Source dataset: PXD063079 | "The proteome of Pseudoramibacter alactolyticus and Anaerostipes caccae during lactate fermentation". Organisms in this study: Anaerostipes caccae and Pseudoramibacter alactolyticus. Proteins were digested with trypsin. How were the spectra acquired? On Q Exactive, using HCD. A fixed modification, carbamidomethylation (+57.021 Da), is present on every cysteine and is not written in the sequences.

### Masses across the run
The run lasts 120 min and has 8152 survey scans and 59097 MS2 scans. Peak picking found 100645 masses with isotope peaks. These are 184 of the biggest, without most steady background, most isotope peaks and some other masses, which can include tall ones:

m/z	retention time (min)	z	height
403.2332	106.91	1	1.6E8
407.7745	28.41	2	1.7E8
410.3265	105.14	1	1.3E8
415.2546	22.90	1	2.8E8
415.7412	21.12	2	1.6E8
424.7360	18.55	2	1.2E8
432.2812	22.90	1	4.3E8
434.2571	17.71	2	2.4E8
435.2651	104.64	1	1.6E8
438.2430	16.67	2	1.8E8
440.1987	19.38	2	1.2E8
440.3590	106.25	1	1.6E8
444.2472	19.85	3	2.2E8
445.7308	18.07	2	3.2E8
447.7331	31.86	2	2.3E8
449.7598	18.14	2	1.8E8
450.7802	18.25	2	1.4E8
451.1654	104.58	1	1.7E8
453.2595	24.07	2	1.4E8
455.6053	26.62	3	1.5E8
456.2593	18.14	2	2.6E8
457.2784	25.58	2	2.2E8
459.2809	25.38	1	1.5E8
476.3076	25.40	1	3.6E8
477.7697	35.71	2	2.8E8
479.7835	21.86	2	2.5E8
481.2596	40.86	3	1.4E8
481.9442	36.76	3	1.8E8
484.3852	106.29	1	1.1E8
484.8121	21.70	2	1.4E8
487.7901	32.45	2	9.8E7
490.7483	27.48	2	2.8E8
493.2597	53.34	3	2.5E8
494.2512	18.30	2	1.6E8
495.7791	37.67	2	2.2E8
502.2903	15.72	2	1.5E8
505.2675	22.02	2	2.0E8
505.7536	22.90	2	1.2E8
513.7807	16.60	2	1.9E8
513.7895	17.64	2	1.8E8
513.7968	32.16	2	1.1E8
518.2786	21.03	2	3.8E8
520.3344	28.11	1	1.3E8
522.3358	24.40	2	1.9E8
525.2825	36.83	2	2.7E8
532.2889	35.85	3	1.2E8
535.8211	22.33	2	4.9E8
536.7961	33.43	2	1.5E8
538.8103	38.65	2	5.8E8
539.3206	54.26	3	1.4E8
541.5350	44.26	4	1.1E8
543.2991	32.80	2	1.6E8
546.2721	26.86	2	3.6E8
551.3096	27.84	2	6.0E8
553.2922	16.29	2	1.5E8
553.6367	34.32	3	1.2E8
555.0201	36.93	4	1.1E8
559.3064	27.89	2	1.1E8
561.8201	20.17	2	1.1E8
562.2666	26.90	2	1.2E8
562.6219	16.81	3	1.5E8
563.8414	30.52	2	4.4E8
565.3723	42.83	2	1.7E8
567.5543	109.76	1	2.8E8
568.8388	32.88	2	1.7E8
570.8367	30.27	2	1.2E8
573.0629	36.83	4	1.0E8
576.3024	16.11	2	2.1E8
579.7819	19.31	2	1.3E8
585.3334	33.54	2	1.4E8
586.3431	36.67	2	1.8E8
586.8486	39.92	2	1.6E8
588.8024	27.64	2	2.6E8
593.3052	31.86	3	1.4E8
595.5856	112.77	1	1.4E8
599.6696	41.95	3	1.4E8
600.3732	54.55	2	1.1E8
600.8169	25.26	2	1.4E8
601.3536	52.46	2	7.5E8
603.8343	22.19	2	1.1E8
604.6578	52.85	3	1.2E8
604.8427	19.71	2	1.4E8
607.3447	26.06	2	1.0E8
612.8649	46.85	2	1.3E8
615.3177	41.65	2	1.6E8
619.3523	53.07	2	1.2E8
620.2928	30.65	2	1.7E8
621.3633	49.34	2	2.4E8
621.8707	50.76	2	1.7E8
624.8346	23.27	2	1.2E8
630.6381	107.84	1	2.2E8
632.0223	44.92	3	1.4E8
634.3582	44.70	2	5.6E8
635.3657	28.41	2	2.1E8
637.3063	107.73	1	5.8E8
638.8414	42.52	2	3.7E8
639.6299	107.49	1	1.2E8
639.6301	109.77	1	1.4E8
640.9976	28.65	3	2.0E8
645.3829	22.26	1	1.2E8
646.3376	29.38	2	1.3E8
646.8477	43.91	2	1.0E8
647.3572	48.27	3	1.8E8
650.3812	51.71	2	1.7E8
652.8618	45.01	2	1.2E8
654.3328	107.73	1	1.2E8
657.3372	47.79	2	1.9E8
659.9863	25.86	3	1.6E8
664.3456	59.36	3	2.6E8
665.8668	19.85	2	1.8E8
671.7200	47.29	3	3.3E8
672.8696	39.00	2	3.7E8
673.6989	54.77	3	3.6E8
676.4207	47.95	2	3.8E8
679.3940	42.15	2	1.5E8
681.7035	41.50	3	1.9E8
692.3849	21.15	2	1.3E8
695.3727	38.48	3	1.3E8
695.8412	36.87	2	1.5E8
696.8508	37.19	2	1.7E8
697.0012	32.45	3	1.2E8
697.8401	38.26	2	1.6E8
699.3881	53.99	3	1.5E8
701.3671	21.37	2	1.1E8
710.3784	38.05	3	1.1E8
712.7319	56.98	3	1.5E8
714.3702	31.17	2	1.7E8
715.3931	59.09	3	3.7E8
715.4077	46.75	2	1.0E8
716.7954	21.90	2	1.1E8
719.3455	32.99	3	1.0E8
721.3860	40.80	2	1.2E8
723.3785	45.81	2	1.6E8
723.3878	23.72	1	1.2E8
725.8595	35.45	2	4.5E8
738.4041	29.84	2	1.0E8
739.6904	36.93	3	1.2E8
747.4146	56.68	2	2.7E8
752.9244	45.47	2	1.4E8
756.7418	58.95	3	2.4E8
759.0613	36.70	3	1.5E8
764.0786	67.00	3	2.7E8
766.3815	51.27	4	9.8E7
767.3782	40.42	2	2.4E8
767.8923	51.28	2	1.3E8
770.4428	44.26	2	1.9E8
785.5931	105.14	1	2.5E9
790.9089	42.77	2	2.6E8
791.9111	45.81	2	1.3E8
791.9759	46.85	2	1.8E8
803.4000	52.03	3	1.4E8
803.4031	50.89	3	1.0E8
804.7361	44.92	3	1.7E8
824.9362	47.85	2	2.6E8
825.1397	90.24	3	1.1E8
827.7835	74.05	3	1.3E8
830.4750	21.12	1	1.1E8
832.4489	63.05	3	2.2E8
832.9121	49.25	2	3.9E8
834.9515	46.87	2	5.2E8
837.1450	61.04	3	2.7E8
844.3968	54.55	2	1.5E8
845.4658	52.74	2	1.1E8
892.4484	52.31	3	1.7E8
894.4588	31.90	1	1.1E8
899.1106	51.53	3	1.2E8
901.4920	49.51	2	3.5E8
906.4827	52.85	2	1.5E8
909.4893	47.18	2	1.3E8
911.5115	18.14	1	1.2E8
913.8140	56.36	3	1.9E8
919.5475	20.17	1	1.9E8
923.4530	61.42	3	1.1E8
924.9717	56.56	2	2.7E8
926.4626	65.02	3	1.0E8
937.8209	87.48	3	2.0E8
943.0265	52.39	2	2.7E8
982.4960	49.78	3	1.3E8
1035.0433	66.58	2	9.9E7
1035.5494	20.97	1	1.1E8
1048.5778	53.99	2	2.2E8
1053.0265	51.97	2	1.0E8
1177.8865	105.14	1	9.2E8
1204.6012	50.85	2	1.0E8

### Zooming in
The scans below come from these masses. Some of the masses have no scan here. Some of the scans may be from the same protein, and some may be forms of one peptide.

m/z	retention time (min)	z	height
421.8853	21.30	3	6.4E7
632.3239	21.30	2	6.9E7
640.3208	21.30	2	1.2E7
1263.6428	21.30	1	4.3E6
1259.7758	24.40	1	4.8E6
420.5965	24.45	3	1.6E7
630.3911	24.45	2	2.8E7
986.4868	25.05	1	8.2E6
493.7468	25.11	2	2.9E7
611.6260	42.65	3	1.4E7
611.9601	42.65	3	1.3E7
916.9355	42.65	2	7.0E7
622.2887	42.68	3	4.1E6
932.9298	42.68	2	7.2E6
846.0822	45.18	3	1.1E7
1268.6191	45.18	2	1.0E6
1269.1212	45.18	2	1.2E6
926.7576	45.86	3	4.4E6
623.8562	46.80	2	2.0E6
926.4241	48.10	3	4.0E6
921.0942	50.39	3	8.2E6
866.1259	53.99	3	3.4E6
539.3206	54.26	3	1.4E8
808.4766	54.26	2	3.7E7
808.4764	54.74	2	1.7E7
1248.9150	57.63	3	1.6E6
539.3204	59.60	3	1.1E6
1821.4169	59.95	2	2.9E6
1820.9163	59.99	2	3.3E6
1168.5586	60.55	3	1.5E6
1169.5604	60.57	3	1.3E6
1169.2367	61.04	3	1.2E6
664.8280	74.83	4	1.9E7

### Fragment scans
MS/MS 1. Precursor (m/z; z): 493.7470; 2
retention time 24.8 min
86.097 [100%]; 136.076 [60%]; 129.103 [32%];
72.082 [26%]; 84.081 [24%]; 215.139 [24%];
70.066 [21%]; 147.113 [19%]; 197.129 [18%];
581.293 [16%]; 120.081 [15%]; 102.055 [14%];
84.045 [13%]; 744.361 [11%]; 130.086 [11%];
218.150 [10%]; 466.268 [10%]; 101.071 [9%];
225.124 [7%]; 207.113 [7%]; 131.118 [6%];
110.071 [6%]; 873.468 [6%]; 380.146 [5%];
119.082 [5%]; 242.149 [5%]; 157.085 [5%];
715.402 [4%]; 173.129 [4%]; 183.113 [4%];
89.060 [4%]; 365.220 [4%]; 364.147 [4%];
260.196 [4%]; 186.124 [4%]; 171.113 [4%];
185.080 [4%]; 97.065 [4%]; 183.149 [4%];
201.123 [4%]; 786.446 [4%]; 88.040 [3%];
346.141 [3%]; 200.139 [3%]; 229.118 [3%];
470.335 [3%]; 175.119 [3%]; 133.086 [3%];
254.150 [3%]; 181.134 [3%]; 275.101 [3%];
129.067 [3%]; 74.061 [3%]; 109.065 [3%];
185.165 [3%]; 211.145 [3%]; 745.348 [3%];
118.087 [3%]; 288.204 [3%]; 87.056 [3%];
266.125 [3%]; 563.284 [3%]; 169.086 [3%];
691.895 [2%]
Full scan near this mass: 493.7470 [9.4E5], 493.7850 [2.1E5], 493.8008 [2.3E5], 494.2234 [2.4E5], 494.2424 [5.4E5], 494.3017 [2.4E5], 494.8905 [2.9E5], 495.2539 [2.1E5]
Leading candidate: ELYDTFAK - 99%
Fragment assignments:
mz,ion
74.061,Imm-T
84.045,Imm-E-H2O
84.081,Imm-K-NH3
86.097,Imm-L/I
88.040,Imm-D
102.055,a1
120.081,Imm-F
129.103,y1-H2O
130.086,y1-NH3
136.076,Imm-Y
147.113,y1
200.139,y2-H2O
201.123,y2-NH3
215.139,a2
218.150,y2
225.124,b2-H2O
365.220,y3
380.146,int. YDT
466.268,y4
563.284,y5-H2O
581.293,y5
744.361,y6

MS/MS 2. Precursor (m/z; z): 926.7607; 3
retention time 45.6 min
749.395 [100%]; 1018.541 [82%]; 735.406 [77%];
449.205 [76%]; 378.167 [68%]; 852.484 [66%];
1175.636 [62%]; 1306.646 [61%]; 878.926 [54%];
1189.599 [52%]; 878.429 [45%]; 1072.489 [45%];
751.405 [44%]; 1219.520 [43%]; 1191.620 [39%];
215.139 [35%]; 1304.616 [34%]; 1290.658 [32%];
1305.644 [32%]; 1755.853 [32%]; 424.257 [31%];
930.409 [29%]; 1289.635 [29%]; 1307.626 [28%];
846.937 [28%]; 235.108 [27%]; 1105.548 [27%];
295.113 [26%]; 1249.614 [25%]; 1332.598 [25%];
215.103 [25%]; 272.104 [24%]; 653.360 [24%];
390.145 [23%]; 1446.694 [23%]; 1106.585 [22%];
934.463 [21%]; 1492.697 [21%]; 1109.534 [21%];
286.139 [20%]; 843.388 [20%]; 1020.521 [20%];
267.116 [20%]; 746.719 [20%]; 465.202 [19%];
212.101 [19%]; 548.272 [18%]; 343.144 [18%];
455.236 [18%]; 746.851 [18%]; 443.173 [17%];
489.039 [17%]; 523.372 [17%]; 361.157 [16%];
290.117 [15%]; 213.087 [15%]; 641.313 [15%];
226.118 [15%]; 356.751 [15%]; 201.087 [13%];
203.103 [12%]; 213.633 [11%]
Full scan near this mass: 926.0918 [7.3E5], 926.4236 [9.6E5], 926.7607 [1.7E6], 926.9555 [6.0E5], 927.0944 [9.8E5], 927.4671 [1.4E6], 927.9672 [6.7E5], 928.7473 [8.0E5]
Leading candidate: GMTAAEATCQPGGVIIM[+15.9949]AASCIDGHGGK via the M+2 peak - 90%
Fragment assignments:
mz,ion
272.104,b3-H2O
290.117,b3
343.144,b4-H2O
361.157,b4
455.236,y5
878.429,y18 2+
878.926,y18 2+ iso1
930.409,y9
1072.489,y11
1219.520,y12
1332.598,y13
1755.853,y18

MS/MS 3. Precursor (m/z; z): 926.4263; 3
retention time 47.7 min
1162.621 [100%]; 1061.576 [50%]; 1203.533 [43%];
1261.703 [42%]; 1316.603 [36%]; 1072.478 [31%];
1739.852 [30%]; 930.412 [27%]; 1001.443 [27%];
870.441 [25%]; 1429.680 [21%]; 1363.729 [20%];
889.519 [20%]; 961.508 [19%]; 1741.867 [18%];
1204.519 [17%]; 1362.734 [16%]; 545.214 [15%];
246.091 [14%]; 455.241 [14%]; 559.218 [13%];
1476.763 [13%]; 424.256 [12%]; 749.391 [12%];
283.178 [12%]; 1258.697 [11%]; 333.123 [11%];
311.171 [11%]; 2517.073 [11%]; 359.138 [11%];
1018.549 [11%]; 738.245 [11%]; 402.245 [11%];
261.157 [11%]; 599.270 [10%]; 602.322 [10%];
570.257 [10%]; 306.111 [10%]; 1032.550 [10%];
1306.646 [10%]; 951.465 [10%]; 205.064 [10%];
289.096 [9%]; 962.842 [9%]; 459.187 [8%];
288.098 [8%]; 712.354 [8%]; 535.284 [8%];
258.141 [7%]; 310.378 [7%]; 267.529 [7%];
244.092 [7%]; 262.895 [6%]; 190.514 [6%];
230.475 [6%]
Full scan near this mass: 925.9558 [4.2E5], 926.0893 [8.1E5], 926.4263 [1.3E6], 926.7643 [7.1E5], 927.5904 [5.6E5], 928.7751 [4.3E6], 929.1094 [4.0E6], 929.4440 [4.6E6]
Leading candidate: GM[+15.9949]TAAEATCQPGGVIIMAASCIDGHGGK via the M+1 peak - 90%
Fragment assignments:
mz,ion
205.064,b2
261.157,y3
288.098,b3-H2O
306.111,b3
311.171,int. PGGV
333.123,int. ATC
359.138,b4-H2O
424.256,int. PGGVI
455.241,y5
559.218,b6-H2O
570.257,y6
870.441,y18 2+
930.412,y9
1001.443,y10
1072.478,y11
1203.533,y12
1316.603,y13
1429.680,y14
1739.852,y18

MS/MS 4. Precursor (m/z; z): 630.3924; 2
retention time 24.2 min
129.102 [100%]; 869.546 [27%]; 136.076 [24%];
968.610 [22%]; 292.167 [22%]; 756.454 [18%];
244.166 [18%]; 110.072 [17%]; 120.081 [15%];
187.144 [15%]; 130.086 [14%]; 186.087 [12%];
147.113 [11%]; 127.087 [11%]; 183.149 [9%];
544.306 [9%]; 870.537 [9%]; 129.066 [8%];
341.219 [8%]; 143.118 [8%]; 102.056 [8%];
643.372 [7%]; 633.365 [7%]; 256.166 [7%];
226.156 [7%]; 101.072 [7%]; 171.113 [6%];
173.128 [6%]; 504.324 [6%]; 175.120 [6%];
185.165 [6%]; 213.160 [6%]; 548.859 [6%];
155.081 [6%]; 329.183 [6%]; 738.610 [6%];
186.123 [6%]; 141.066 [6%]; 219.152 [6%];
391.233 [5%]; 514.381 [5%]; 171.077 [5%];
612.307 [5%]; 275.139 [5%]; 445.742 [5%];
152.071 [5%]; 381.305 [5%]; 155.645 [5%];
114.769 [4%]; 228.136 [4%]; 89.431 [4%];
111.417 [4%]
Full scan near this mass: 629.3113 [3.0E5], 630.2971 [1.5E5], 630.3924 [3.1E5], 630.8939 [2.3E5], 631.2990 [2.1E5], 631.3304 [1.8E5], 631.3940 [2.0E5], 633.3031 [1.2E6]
Leading candidate: YKVILVTQAPK - 99%
Fragment assignments:
mz,ion
101.072,Imm-Q
129.102,y1-H2O
130.086,y1-NH3
136.076,Imm-Y
147.113,y1
226.156,y2-H2O
244.166,y2
275.139,b2-NH3
292.167,b2
329.183,int. VTQ
391.233,b3
504.324,b4
544.306,y5
548.859,y10 2+
643.372,y6
756.454,y7
869.546,y8
968.610,y9

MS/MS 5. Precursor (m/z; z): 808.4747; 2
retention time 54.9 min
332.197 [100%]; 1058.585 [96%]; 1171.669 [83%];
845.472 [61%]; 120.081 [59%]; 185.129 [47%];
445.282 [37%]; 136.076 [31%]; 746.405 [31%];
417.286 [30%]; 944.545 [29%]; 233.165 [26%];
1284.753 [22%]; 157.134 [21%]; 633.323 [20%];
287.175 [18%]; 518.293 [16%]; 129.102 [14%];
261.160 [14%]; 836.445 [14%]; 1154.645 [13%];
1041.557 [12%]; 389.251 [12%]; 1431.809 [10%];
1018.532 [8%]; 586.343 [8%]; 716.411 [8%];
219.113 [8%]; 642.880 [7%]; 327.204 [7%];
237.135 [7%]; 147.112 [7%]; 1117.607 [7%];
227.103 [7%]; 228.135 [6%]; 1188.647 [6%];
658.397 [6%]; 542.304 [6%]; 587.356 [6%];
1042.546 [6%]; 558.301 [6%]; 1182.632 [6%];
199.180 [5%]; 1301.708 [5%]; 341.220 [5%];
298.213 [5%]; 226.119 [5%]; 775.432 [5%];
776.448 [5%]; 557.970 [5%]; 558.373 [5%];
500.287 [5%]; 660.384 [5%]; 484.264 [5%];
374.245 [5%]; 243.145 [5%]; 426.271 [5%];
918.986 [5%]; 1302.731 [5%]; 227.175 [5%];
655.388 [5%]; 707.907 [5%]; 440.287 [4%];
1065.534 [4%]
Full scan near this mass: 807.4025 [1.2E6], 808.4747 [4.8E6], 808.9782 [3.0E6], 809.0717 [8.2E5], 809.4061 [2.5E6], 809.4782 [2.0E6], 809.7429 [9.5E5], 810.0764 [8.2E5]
Leading candidate: LAFIINVVLDENKK - 98%
Fragment assignments:
mz,ion
120.081,Imm-F
129.102,y1-H2O
147.112,y1
157.134,a2
185.129,b2
199.180,int. II-CO
219.113,int. AF
227.175,int. II
228.135,int. IN
233.165,int. FI-CO
243.145,int. NK
261.160,int. FI
327.204,int. INV
332.197,b3
341.220,int. IIN
374.245,int. FII
389.251,y3
417.286,a4
426.271,int. INVV
440.287,int. IINV
445.282,b4
500.287,y4-H2O
518.293,y4
586.343,y10 2+
633.323,y5
642.880,y11 2+
655.388,b6-NH3
707.907,y12-NH3 2+
716.411,y12 2+
746.405,y6
845.472,y7
944.545,y8
1041.557,y9-NH3
1058.585,y9
1154.645,y10-NH3
1171.669,y10
1284.753,y11
1431.809,y12

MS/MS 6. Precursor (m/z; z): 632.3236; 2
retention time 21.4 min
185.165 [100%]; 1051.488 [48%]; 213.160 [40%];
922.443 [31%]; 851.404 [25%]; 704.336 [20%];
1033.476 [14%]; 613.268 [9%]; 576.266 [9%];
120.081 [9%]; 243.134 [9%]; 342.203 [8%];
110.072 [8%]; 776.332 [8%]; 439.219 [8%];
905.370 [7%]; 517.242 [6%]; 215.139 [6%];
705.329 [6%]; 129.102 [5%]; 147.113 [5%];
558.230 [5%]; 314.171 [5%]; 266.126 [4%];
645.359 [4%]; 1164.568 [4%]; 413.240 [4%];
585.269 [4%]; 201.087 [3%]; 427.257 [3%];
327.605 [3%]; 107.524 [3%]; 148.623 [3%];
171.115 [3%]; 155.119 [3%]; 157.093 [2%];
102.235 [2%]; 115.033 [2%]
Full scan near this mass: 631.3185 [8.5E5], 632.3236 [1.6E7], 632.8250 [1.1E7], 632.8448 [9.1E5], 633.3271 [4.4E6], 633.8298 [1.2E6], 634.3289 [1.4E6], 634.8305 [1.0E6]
Leading candidate: VIEAFAGHYEK - 99%
Fragment assignments:
mz,ion
110.072,Imm-H
120.081,Imm-F
129.102,y1-H2O
147.113,y1
185.165,a2
201.087,int. EA
213.160,b2
215.139,int. IE-CO
243.134,int. IE
266.126,int. AGH
314.171,int. IEA
342.203,b3
413.240,b4
439.219,y3
517.242,y9-H2O 2+
704.336,y6
851.404,y7
922.443,y8
1033.476,y9-H2O
1051.488,y9
1164.568,y10

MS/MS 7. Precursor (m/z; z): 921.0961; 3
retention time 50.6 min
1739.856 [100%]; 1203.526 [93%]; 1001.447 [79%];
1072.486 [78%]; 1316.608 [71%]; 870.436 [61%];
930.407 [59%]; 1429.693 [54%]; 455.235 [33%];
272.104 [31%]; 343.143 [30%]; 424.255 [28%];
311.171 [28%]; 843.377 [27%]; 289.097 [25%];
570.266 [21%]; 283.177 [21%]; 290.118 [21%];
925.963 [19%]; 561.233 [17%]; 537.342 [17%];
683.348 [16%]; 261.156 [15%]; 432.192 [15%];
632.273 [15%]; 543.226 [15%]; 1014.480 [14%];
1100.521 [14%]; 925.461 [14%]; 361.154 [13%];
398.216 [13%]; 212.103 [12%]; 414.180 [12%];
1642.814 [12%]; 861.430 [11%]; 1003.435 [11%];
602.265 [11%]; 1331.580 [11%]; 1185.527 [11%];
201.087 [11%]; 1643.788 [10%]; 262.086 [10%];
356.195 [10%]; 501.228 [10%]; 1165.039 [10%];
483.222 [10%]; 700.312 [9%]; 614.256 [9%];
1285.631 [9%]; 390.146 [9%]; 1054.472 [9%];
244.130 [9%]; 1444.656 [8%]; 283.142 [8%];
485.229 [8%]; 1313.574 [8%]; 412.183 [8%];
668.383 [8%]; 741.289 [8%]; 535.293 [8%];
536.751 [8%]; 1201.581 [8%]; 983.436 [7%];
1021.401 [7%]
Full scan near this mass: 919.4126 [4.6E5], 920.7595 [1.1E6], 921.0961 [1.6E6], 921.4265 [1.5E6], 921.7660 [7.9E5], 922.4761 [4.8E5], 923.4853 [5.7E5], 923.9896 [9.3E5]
Leading candidate: GMTAAEATCQPGGVIIMAASCIDGHGGK via the M+1 peak - 99%
Fragment assignments:
mz,ion
201.087,int. AE
212.103,int. PGG
244.130,y3-NH3
261.156,y3
262.086,int. TC
272.104,b3-H2O
283.142,int. QPG
289.097,int. CQ
290.118,b3
311.171,int. PGGV
343.143,b4-H2O
361.154,b4
390.146,int. TCQ
398.216,y4
414.180,b5-H2O
424.255,int. PGGVI
432.192,b5
455.235,y5
501.228,y10 2+
536.751,y11 2+
537.342,int. PGGVII
543.226,b6-H2O
561.233,b6
570.266,y6
602.265,y12 2+
614.256,b7-H2O
632.273,b7
683.348,y7
843.377,y8
861.430,y18-H2O 2+
870.436,y18 2+
925.461,y19-H2O 2+
925.963,y19-H2O 2+ iso1
930.407,y9
983.436,y10-H2O
1001.447,y10
1014.480,y20 2+
1021.401,b10
1054.472,y11-H2O
1072.486,y11
1100.521,y22 2+
1165.039,y23 2+
1185.527,y12-H2O
1203.526,y12
1313.574,b14-H2O
1316.608,y13
1331.580,b14
1429.693,y14
1444.656,b15
1642.814,y17
1739.856,y18

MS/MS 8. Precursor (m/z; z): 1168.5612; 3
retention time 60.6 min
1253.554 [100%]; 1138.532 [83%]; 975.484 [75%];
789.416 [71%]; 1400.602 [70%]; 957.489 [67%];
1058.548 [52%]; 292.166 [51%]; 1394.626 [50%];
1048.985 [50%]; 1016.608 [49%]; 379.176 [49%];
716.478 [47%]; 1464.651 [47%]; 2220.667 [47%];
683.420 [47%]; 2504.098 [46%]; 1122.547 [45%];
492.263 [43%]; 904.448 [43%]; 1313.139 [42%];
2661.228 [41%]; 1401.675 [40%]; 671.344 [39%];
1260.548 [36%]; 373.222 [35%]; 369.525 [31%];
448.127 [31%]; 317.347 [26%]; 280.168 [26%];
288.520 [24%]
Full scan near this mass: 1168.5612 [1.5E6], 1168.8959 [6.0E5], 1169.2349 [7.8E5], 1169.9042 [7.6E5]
Leading candidate: YKVILVTQAPKDMVEEMQM[+15.9949]DYADSVEDAIR - 60% / YKVILVTQAPKDMVEEM[+15.9949]QMDYADSVEDAIR - 20% / YKVILVTQAPKDM[+15.9949]VEEMQMDYADSVEDAIR - 10%
The fragments leave the site open.
Fragment assignments under the best match:
mz,ion
292.166,b2
373.222,b3-H2O
716.478,b6
789.416,y7
904.448,y8
957.489,y9-H2O
975.484,y9
1016.608,b9
1138.532,y10
1253.554,y11
1394.626,y24 2+
1400.602,y12
1401.675,b24 2+

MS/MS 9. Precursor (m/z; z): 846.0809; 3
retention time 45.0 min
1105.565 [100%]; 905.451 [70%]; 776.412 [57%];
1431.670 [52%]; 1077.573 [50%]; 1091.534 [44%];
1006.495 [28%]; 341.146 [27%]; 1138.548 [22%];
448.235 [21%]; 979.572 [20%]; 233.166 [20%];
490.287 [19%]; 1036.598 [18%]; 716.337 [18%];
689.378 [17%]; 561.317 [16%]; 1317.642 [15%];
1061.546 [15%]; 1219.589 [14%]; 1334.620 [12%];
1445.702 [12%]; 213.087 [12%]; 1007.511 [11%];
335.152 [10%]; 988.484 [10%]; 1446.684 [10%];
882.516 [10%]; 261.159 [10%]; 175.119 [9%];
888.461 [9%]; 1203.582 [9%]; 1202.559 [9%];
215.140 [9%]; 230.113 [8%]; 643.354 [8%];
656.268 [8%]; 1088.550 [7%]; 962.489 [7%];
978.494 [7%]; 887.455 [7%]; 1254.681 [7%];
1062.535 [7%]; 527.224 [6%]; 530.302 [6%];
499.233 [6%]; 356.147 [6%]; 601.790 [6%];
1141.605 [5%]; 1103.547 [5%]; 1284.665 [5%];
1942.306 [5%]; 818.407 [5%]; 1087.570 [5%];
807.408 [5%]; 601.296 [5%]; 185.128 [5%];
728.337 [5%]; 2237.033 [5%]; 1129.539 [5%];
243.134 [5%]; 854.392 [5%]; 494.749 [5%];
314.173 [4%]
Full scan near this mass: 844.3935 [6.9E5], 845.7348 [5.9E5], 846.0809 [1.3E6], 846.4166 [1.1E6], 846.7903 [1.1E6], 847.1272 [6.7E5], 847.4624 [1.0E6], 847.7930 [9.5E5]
Leading candidate: FLATDRNSTVPDQWESQILCR - 99%
Fragment assignments:
mz,ion
175.119,y1
185.128,int. LA
213.087,int. PD
233.166,a2
261.159,b2
335.152,y2
341.146,int. PDQ
448.235,y3
494.749,b9-H2O 2+
527.224,int. PDQW
561.317,y4
601.296,y9-H2O 2+
601.790,y9-NH3 2+
656.268,int. PDQWE
689.378,y5
716.337,y11 2+
776.412,y6
818.407,b7
905.451,b8
988.484,b9-H2O
1006.495,b9
1077.573,a10
1087.570,b10-H2O
1088.550,b10-NH3
1091.534,y8
1105.565,b10
1129.539,y19-H2O 2+
1138.548,y19 2+
1202.559,y9-NH3
1219.589,y9
1317.642,b12
1334.620,y10
1431.670,y11
1445.702,b13

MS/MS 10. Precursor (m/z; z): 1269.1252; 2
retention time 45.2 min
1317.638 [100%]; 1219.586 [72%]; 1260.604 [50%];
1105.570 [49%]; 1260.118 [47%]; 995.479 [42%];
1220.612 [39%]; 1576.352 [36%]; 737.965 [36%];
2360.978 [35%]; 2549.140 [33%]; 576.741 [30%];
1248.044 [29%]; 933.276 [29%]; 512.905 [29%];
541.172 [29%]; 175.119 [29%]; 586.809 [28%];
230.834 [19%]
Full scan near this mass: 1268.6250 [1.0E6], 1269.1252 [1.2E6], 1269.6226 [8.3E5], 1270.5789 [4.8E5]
Leading candidate: FLATDRNSTVPDQWESQILCR via the M+1 peak - 60% / something unlisted - 40%
Fragment assignments:
mz,ion
175.119,y1
1105.570,b10
1219.586,y9
1260.118,parent-NH3 2+
1317.638,b12

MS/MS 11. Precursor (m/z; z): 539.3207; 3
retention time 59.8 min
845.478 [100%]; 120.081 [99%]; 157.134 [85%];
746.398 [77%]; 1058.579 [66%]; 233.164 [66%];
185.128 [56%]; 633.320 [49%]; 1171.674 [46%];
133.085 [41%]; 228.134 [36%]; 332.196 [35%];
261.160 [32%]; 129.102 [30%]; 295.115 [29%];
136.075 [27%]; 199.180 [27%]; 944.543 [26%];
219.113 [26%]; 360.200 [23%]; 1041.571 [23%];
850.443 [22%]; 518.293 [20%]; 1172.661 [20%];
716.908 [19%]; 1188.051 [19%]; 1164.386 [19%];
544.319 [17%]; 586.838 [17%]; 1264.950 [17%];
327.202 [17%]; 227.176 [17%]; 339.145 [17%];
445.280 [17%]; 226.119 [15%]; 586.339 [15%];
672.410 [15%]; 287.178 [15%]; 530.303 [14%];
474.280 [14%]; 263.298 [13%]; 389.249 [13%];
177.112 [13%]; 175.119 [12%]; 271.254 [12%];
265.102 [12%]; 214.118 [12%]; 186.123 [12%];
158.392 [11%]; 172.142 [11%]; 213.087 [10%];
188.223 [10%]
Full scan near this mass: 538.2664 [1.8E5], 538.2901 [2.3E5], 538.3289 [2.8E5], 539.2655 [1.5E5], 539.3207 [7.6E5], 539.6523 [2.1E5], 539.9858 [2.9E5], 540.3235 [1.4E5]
The same neutral mass as scan 5, at another charge, but 5 min later. Recurring here: that scan's y4, y5, y6, y7, y8, y9, y10 and y10 2+.
Leading candidate: LAFIINVVLDENKK - 99%
Fragment assignments:
mz,ion
120.081,Imm-F
129.102,y1-H2O
157.134,a2
185.128,b2
186.123,int. NV-CO
199.180,int. II-CO
214.118,int. NV
219.113,int. AF
227.176,int. II
228.134,int. IN
233.164,int. FI-CO
261.160,int. FI
327.202,int. INV
332.196,b3
389.249,y3
445.280,b4
518.293,y4
586.339,y10 2+
586.838,y10 2+ iso1
633.320,y5
672.410,b6
746.398,y6
845.478,y7
944.543,y8
1041.571,y9-NH3
1058.579,y9
1171.674,y10

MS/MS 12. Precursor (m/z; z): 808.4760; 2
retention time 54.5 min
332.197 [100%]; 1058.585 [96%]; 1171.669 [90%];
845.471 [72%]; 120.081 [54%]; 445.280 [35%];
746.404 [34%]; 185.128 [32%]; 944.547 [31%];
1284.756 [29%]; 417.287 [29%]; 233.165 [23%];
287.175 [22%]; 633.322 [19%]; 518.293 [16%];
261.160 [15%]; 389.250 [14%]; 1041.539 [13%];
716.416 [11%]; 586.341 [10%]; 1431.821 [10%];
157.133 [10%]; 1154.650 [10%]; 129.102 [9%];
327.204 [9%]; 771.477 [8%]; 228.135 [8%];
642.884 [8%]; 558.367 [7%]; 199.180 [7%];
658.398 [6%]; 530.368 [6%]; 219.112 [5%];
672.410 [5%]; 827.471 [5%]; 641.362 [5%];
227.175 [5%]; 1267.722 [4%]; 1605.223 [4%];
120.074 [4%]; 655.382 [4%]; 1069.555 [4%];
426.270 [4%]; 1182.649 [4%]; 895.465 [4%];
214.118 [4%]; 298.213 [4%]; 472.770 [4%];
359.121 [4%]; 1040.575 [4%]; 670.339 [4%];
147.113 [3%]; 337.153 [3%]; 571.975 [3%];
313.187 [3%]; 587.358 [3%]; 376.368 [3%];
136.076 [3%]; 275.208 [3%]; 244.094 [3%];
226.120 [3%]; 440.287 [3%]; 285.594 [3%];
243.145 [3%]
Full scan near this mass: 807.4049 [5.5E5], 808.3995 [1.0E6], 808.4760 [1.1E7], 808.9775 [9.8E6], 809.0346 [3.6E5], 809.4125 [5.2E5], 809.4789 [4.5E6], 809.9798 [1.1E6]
The same precursor as scan 5 and at about the same time. Recurring here: that scan's y8, y9, y10, y10 2+, y11, y11 2+, y12 and y12 2+.
Leading candidate: LAFIINVVLDENKK - 99%
Fragment assignments:
mz,ion
120.081,Imm-F
129.102,y1-H2O
147.113,y1
157.133,a2
185.128,b2
199.180,int. II-CO
214.118,int. NV
219.112,int. AF
227.175,int. II
228.135,int. IN
233.165,int. FI-CO
243.145,int. NK
244.094,int. EN
261.160,int. FI
275.208,y2
313.187,int. NVV
327.204,int. INV
332.197,b3
359.121,int. DEN
389.250,y3
417.287,a4
426.270,int. INVV
440.287,int. IINV
445.280,b4
472.770,y8 2+
518.293,y4
530.368,a5
558.367,b5
586.341,y10 2+
633.322,y5
642.884,y11 2+
655.382,b6-NH3
672.410,b6
716.416,y12 2+
746.404,y6
771.477,b7
827.471,y7-H2O
845.471,y7
944.547,y8
1040.575,y9-H2O
1058.585,y9
1154.650,y10-NH3
1171.669,y10
1267.722,y11-NH3
1284.756,y11
1431.821,y12

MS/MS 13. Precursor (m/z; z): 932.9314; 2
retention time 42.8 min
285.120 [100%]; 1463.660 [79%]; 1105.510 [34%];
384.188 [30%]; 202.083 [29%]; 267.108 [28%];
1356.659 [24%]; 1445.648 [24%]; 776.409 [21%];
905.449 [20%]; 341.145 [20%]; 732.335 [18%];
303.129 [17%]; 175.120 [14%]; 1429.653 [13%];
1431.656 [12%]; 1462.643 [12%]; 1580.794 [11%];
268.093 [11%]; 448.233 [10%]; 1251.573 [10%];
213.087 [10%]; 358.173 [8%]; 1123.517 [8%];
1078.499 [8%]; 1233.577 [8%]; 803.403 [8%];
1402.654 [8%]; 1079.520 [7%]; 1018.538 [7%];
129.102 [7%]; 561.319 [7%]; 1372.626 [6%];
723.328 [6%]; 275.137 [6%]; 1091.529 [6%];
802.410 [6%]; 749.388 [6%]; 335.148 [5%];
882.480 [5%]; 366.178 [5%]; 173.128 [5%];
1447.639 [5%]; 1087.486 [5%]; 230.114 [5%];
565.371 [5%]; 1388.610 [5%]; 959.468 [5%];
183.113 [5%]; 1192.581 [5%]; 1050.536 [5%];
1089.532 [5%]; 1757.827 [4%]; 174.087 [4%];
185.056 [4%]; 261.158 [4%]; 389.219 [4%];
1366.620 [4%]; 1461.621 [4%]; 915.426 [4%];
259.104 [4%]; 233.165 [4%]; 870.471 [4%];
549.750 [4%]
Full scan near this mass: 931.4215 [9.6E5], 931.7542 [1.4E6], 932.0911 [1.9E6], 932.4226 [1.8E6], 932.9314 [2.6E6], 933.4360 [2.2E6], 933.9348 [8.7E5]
Relative to scan 9, this peptide measures about 671.37 Da lighter. The peaks in common include that scan's y1, y2, y3, y4 and y6.
Leading candidate: NSTVPDQW[+31.9898]ESQILCR - 85% / something unlisted - 15%
Fragment assignments:
mz,ion
174.087,a2
175.120,y1
185.056,b2-NH3
202.083,b2
213.087,int. PD
275.137,a3
285.120,b3-H2O
303.129,b3
335.148,y2
341.145,int. PDQ
384.188,b4-H2O
448.233,y3
561.319,y4
723.328,y11-H2O 2+
732.335,y11 2+
776.409,y6
905.449,y7
1105.510,y8-H2O
1123.517,y8
1233.577,y9-H2O
1251.573,y9
1366.620,y10
1445.648,y11-H2O
1463.660,y11

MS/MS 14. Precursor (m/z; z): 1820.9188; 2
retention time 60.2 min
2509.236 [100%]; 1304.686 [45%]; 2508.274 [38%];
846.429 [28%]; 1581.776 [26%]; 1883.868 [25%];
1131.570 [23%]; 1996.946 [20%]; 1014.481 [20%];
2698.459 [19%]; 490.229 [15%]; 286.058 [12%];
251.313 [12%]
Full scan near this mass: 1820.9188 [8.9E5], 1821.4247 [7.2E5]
Leading candidate: FVDQLSGVDAVPSDIVISTN[+0.9840]GGYPLDQNIYQSVK via the M+1 peak - 40% / FVDQLSGVDAVPSDIVISTNGGYPLDQNIYQSVK via the M+2 peak - 20% / something unlisted - 40%
A deamidated peptide is hard to tell from a heavier isotope of the unmodified one.
Fragment assignments under the best match:
mz,ion
490.229,b4
846.429,b8
1014.481,b10-H2O
1131.570,b11
1304.686,y11
1581.776,y14
2509.236,y23

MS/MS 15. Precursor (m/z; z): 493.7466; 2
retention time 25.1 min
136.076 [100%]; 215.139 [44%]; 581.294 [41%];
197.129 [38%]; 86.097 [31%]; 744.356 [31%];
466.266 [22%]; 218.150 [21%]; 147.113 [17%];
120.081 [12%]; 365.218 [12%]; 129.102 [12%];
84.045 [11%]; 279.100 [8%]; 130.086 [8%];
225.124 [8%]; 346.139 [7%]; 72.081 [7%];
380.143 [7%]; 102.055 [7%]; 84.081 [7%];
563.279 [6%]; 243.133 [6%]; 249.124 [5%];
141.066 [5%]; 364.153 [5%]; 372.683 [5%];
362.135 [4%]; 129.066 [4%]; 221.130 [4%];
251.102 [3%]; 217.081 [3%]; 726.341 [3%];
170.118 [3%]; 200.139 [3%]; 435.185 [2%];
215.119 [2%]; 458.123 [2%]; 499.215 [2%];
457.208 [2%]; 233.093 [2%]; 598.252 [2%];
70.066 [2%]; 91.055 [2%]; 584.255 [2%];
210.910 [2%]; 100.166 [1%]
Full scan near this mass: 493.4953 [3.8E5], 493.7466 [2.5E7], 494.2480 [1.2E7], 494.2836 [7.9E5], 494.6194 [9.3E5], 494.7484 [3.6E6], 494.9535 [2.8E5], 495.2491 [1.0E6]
Same precursor as scan 1 and at about the same time. Recurring here: scan 1's y1, y2, y3, y4, y5 and y6.
Leading candidate: ELYDTFAK - 99%
Fragment assignments:
mz,ion
84.045,Imm-E-H2O
84.081,Imm-K-NH3
86.097,Imm-L/I
102.055,a1
120.081,Imm-F
129.102,y1-H2O
130.086,y1-NH3
136.076,Imm-Y
147.113,y1
200.139,y2-H2O
215.139,a2
217.081,int. DT
218.150,y2
221.130,int. TF-CO
225.124,b2-H2O
243.133,b2
249.124,int. TF
251.102,int. YD-CO
279.100,int. YD
346.139,int. DTF-H2O
362.135,int. YDT-H2O
364.153,int. DTF
365.218,y3
372.683,y6 2+
380.143,int. YDT
435.185,int. DTFA
466.266,y4
563.279,y5-H2O
581.294,y5
726.341,y6-H2O
744.356,y6

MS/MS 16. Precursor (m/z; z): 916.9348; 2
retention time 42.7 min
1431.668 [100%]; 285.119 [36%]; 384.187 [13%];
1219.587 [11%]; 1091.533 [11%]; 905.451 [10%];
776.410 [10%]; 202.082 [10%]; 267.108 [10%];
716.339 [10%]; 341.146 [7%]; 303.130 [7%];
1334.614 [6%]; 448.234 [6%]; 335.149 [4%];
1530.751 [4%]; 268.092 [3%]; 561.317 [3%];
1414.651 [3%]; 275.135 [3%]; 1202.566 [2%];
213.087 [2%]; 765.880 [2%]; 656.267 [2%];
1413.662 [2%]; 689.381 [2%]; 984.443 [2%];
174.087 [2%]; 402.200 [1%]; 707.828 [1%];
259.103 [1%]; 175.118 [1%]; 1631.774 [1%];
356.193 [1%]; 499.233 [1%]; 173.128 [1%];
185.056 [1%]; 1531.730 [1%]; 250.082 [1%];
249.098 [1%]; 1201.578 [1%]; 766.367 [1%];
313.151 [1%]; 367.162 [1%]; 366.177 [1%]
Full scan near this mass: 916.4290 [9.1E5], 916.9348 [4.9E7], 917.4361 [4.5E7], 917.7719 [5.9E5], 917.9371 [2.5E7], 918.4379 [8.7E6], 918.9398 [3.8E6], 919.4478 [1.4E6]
Relative to scan 13, this peptide measures about 31.99 Da lighter. The peaks in common include scan 13's b2, b3, y1, y2, y3, y4, y6 and y7. Moved by the same mass, divided by the ion's charge: scan 13's y8 to 1091.533, y9 to 1219.587, y10 to 1334.614, y11 to 1431.668, y11 2+ to 716.339.
Leading candidate: NSTVPDQWESQILCR - 99%
Fragment assignments:
mz,ion
174.087,a2
175.118,y1
185.056,b2-NH3
202.082,b2
213.087,int. PD
275.135,a3
285.119,b3-H2O
303.130,b3
335.149,y2
341.146,int. PDQ
384.187,b4-H2O
402.200,b4
448.234,y3
561.317,y4
656.267,int. PDQWE
689.381,y5
707.828,y11-NH3 2+
716.339,y11 2+
765.880,y12 2+
776.410,y6
905.451,y7
1091.533,y8
1201.578,y9-H2O
1202.566,y9-NH3
1219.587,y9
1334.614,y10
1413.662,y11-H2O
1414.651,y11-NH3
1431.668,y11
1530.751,y12
1631.774,y13

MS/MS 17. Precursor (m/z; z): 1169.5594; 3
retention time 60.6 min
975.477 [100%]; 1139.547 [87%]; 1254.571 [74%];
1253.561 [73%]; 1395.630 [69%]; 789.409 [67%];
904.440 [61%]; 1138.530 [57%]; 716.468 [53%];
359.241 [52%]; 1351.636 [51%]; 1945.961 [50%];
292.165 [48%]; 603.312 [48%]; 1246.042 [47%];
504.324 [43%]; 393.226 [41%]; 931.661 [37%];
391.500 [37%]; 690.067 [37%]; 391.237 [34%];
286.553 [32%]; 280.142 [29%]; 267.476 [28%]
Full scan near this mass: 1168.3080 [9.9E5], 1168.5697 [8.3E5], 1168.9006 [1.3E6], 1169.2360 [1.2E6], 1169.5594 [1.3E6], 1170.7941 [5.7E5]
Leading candidate: YKVILVTQAPKDMVEEM[+15.9949]QMDYADSVEDAIR via the M+3 peak - 25% / YKVILVTQ[+0.9840]APKDM[+15.9949]VEEMQMDYADSVEDAIR via the M+2 peak - 20% / YKVILVTQAPKDMVEEMQM[+15.9949]DYADSVEDAIR via the M+3 peak - 15% / YKVILVTQAPKDM[+15.9949]VEEMQ[+0.9840]MDYADSVEDAIR via the M+2 peak - 15% / something unlisted - 25%
Fragment assignments under the best match:
mz,ion
292.165,b2
359.241,y3
391.237,b3
504.324,b4
603.312,y5
716.468,b6
789.409,y7
904.440,y8
975.477,y9
1138.530,y10
1253.561,y11
1254.571,y11 iso1

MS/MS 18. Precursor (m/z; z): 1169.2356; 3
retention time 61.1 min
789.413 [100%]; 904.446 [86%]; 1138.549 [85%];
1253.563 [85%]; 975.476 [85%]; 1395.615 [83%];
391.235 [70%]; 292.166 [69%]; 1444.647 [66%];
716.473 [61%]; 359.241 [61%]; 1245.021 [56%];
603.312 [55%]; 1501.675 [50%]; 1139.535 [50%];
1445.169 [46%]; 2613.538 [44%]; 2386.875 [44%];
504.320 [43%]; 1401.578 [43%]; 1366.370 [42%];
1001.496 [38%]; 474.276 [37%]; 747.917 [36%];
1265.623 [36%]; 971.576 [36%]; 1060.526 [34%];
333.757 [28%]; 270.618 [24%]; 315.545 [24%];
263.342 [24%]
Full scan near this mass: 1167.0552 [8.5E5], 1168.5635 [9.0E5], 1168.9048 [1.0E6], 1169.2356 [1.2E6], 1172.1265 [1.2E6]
Leading candidate: YKVILVTQAPKDMVEEM[+15.9949]QMDYADSVEDAIR via the M+2 peak - 40% / YKVILVTQAPKDMVEEMQM[+15.9949]DYADSVEDAIR via the M+2 peak - 20% / YKVILVTQAPKDM[+15.9949]VEEMQMDYADSVEDAIR via the M+2 peak - 20% / YKVILVTQAPKDM[+15.9949]VEEMQ[+0.9840]MDYADSVEDAIR via the M+1 peak - 5% / something unlisted - 15%
Fragment assignments under the best match:
mz,ion
292.166,b2
359.241,y3
391.235,b3
504.320,b4
603.312,y5
716.473,b6
789.413,y7
904.446,y8
975.476,y9
1138.549,y10
1253.563,y11

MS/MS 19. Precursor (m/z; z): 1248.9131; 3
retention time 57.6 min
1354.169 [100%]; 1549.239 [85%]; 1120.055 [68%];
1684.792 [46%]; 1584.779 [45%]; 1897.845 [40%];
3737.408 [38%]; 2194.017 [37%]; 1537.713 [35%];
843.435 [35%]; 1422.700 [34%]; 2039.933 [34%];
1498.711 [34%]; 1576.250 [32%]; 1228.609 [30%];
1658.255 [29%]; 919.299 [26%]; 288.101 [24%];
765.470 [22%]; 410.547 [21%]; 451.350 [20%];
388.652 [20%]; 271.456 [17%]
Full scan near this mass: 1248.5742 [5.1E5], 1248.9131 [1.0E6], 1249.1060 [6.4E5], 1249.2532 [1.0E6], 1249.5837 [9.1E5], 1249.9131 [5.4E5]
Leading candidate: GM[+15.9949]TAAEATCQ[+0.9840]PGGVIIMAASCIDGHGGKELYDTFAK - 80% / GM[+15.9949]TAAEATCQPGGVIIMAASCIDGHGGKELYDTFAK via the M+1 peak - 5%
A deamidated peptide is hard to tell from a heavier isotope of the unmodified one.
Fragment assignments under the best match:
mz,ion
288.101,b3-H2O
1228.609,y11
1354.169,y26 2+
1422.700,y13
1498.711,y28 2+
1537.713,y14
1549.239,y29 2+
1576.250,y30-NH3 2+
1684.792,y32 2+
1897.845,y17
2039.933,y19

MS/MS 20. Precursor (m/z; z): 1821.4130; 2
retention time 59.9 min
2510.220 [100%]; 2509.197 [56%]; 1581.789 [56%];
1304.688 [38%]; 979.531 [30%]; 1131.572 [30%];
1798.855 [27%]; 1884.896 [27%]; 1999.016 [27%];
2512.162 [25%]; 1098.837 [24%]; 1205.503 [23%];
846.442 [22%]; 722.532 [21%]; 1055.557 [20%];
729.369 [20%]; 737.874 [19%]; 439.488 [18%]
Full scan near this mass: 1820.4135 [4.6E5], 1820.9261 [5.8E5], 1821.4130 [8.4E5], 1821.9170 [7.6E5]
Leading candidate: FVDQLSGVDAVPSDIVISTN[+0.9840]GGYPLDQNIYQSVK via the M+2 peak - 60% / something unlisted - 40%
Fragment assignments:
mz,ion
729.369,b7-H2O
846.442,b8
979.531,y8
1131.572,b11
1304.688,y11
1581.789,y14
1884.896,y17
2509.197,y23
2510.220,y23 iso1

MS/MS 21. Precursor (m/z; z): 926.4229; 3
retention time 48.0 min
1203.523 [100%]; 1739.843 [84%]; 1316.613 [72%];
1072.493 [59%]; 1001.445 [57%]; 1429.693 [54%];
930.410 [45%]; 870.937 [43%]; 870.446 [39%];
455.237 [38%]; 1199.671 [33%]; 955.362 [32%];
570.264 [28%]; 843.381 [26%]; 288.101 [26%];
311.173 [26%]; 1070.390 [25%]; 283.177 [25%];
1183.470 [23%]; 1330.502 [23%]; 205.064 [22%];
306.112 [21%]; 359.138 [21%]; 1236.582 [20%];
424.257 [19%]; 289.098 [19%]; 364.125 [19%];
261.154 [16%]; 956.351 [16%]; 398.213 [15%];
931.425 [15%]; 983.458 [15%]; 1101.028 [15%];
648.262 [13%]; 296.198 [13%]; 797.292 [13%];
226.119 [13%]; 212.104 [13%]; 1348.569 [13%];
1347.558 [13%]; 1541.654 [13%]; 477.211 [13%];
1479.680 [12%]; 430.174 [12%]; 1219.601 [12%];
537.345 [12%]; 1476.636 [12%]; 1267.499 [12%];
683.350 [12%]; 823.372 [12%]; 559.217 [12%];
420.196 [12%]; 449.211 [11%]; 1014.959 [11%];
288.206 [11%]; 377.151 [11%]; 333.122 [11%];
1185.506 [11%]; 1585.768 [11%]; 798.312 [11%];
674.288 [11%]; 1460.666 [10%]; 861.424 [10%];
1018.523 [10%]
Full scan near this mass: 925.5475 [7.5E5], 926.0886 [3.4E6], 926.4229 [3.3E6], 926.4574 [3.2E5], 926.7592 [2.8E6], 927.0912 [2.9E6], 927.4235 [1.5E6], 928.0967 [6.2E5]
Leading candidate: GM[+15.9949]TAAEATCQPGGVIIMAASCIDGHGGK via the M+1 peak - 75% / GM[+15.9949]TAAEATCQ[+0.9840]PGGVIIMAASCIDGHGGK - 10%
A deamidated peptide is hard to tell from a heavier isotope of the unmodified one.
Fragment assignments under the best match:
mz,ion
205.064,b2
212.104,int. PGG
226.119,int. QP
261.154,y3
288.101,b3-H2O
289.098,int. CQ
306.112,b3
311.173,int. PGGV
333.122,int. ATC
359.138,b4-H2O
377.151,b4
398.213,y4
424.257,int. PGGVI
430.174,b5-H2O
455.237,y5
559.217,b6-H2O
570.264,y6
648.262,b7
683.350,y7
843.381,y8
861.424,y18-H2O 2+
870.446,y18 2+
930.410,y9
1001.445,y10
1072.493,y11
1185.506,y12-H2O
1203.523,y12
1316.613,y13
1347.558,b14
1348.569,b14 iso1
1429.693,y14
1460.666,b15
1585.768,y16
1739.843,y18

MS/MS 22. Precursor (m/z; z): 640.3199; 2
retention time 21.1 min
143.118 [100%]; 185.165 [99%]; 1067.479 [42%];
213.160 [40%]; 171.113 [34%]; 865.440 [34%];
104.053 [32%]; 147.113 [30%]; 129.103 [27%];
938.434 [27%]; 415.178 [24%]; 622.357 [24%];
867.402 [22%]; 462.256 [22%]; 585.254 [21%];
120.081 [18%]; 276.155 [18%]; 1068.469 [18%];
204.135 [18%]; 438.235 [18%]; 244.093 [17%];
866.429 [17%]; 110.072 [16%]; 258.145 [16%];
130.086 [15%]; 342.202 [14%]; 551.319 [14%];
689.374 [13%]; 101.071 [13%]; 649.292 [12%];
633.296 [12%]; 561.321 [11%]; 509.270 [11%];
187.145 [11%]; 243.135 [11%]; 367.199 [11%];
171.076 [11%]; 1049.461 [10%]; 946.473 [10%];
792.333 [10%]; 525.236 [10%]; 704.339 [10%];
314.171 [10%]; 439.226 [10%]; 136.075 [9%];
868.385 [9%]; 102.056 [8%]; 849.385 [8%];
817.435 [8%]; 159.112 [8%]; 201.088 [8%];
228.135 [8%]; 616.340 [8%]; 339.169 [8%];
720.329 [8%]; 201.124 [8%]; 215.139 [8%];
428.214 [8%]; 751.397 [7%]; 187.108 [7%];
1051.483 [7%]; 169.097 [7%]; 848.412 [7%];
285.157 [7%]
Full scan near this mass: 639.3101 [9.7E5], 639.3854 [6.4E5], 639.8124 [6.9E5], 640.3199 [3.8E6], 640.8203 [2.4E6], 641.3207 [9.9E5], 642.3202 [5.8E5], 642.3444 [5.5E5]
Compared with scan 6, the neutral mass is about 15.99 Da heavier. The peaks in common include that scan's b2, b3 and y1. Moved by the same mass: scan 6's y6 to 720.329, y7 to 867.402, y8 to 938.434, y9 to 1067.479.
Leading candidate: VIEAFAGH[+15.9949]YEK - 70% / something unlisted - 30%
Fragment assignments:
mz,ion
102.056,Imm-E
110.072,Imm-H
120.081,Imm-F
129.103,y1-H2O
130.086,y1-NH3
136.075,Imm-Y
147.113,y1
185.165,a2
213.160,b2
258.145,y2-H2O
276.155,y2
314.171,int. IEA
342.202,b3
525.236,y9-H2O 2+
649.292,y5
720.329,y6
849.385,y7-H2O
867.402,y7
938.434,y8
1049.461,y9-H2O
1067.479,y9

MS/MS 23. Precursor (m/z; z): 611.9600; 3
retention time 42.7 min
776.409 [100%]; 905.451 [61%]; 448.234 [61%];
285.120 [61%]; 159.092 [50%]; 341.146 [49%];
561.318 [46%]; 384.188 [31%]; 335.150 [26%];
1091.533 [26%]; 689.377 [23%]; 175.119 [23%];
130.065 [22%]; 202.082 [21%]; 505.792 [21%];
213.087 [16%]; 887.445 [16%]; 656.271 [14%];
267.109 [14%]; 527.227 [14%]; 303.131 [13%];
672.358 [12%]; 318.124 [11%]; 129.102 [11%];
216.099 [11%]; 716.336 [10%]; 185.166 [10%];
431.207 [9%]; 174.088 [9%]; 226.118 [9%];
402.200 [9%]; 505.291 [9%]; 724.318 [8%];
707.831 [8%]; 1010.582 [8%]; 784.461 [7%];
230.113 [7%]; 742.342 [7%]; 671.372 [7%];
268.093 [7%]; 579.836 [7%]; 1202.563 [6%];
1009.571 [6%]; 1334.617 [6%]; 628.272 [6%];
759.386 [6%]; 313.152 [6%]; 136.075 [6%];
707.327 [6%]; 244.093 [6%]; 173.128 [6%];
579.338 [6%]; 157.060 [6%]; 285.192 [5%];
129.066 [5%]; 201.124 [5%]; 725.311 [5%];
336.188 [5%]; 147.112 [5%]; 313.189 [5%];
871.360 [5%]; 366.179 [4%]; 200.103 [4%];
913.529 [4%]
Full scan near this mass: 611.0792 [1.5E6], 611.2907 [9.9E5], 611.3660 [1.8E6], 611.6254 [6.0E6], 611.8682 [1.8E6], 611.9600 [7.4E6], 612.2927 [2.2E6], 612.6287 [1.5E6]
Leading candidate: NSTVPDQWESQILCR via the M+1 peak - 99%
Fragment assignments:
mz,ion
159.092,Imm-W
173.128,int. TV-CO
174.088,a2
175.119,y1
201.124,int. TV
202.082,b2
213.087,int. PD
216.099,int. SQ
244.093,int. DQ
285.120,b3-H2O
303.131,b3
318.124,y2-NH3
335.150,y2
341.146,int. PDQ
384.188,b4-H2O
402.200,b4
431.207,y3-NH3
448.234,y3
527.227,int. PDQW
561.318,y4
656.271,int. PDQWE
689.377,y5
707.327,y11-H2O 2+
707.831,y11-NH3 2+
716.336,y11 2+
725.311,b7-NH3
742.342,b7
759.386,y6-NH3
776.409,y6
887.445,y7-H2O
905.451,y7
1091.533,y8
1202.563,y9-NH3
1334.617,y10

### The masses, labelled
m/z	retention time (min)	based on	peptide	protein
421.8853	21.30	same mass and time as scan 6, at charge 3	VIEAFAGHYEK	Uncharacterized protein (B0MCQ2)
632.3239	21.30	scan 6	VIEAFAGHYEK	Uncharacterized protein (B0MCQ2)
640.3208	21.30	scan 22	VIEAFAGH[+15.9949]YEK (uncertain)	Uncharacterized protein (B0MCQ2), if the peptide is right
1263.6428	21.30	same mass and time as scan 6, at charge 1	VIEAFAGHYEK	Uncharacterized protein (B0MCQ2)
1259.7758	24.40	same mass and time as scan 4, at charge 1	YKVILVTQAPK	Uncharacterized protein (B0MCQ2)
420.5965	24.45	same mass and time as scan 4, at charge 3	YKVILVTQAPK	Uncharacterized protein (B0MCQ2)
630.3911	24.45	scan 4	YKVILVTQAPK	Uncharacterized protein (B0MCQ2)
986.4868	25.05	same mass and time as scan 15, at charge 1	ELYDTFAK	Uncharacterized protein (B0MCQ2)
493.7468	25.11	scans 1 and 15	ELYDTFAK	Uncharacterized protein (B0MCQ2)
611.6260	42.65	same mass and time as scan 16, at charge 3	NSTVPDQWESQILCR	Uncharacterized protein (B0MCQ2)
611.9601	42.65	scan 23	NSTVPDQWESQILCR via the M+1 peak	Uncharacterized protein (B0MCQ2)
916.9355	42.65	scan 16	NSTVPDQWESQILCR	Uncharacterized protein (B0MCQ2)
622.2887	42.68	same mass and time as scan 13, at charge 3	NSTVPDQW[+31.9898]ESQILCR	Uncharacterized protein (B0MCQ2)
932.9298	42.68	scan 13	NSTVPDQW[+31.9898]ESQILCR	Uncharacterized protein (B0MCQ2)
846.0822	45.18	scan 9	FLATDRNSTVPDQWESQILCR	Uncharacterized protein (B0MCQ2)
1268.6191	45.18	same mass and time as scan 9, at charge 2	FLATDRNSTVPDQWESQILCR	Uncharacterized protein (B0MCQ2)
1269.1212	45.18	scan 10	FLATDRNSTVPDQWESQILCR via the M+1 peak (uncertain)	Uncharacterized protein (B0MCQ2), if the peptide is right
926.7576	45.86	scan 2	GMTAAEATCQPGGVIIM[+15.9949]AASCIDGHGGK via the M+2 peak	Uncharacterized protein (B0MCQ2)
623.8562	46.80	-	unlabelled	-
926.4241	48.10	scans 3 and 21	GM[+15.9949]TAAEATCQPGGVIIMAASCIDGHGGK via the M+1 peak	Uncharacterized protein (B0MCQ2)
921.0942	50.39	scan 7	GMTAAEATCQPGGVIIMAASCIDGHGGK via the M+1 peak	Uncharacterized protein (B0MCQ2)
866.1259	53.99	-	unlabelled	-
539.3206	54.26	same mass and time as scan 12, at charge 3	LAFIINVVLDENKK	Uncharacterized protein (B0MCQ2)
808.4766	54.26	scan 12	LAFIINVVLDENKK	Uncharacterized protein (B0MCQ2)
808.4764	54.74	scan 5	LAFIINVVLDENKK	Uncharacterized protein (B0MCQ2)
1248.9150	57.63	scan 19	GM[+15.9949]TAAEATCQ[+0.9840]PGGVIIMAASCIDGHGGKELYDTFAK (uncertain)	Uncharacterized protein (B0MCQ2)
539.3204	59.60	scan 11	LAFIINVVLDENKK	Uncharacterized protein (B0MCQ2)
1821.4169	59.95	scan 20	FVDQLSGVDAVPSDIVISTN[+0.9840]GGYPLDQNIYQSVK via the M+2 peak (uncertain)	Uncharacterized protein (B0MCQ2), if the peptide is right
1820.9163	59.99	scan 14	FVDQLSGVDAVPSDIVISTN[+0.9840]GGYPLDQNIYQSVK via the M+1 peak (only a guess)	Uncharacterized protein (B0MCQ2), if the peptide is right
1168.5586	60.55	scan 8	YKVILVTQAPKDMVEEMQM[+15.9949]DYADSVEDAIR (site uncertain)	Uncharacterized protein (B0MCQ2)
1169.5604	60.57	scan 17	YKVILVTQAPKDMVEEM[+15.9949]QMDYADSVEDAIR via the M+3 peak (only a guess)	Uncharacterized protein (B0MCQ2), if the peptide is right
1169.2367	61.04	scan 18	YKVILVTQAPKDMVEEM[+15.9949]QMDYADSVEDAIR via the M+2 peak (modification uncertain)	Uncharacterized protein (B0MCQ2)
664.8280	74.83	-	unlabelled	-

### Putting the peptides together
- Scans 1, 2, 3, 4, 5, 6, 7, 8, 9, 11, 12, 13, 15, 16, 18, 19, 21 and 23: 9 peptides of Uncharacterized protein (ANACAC_01344, B0MCQ2, Anaerostipes caccae). These scans cover residues 235-259, 301-336, 347-367 and 372-401 of its 429 residues. Scans 10, 14, 17, 20 and 22 may belong here too.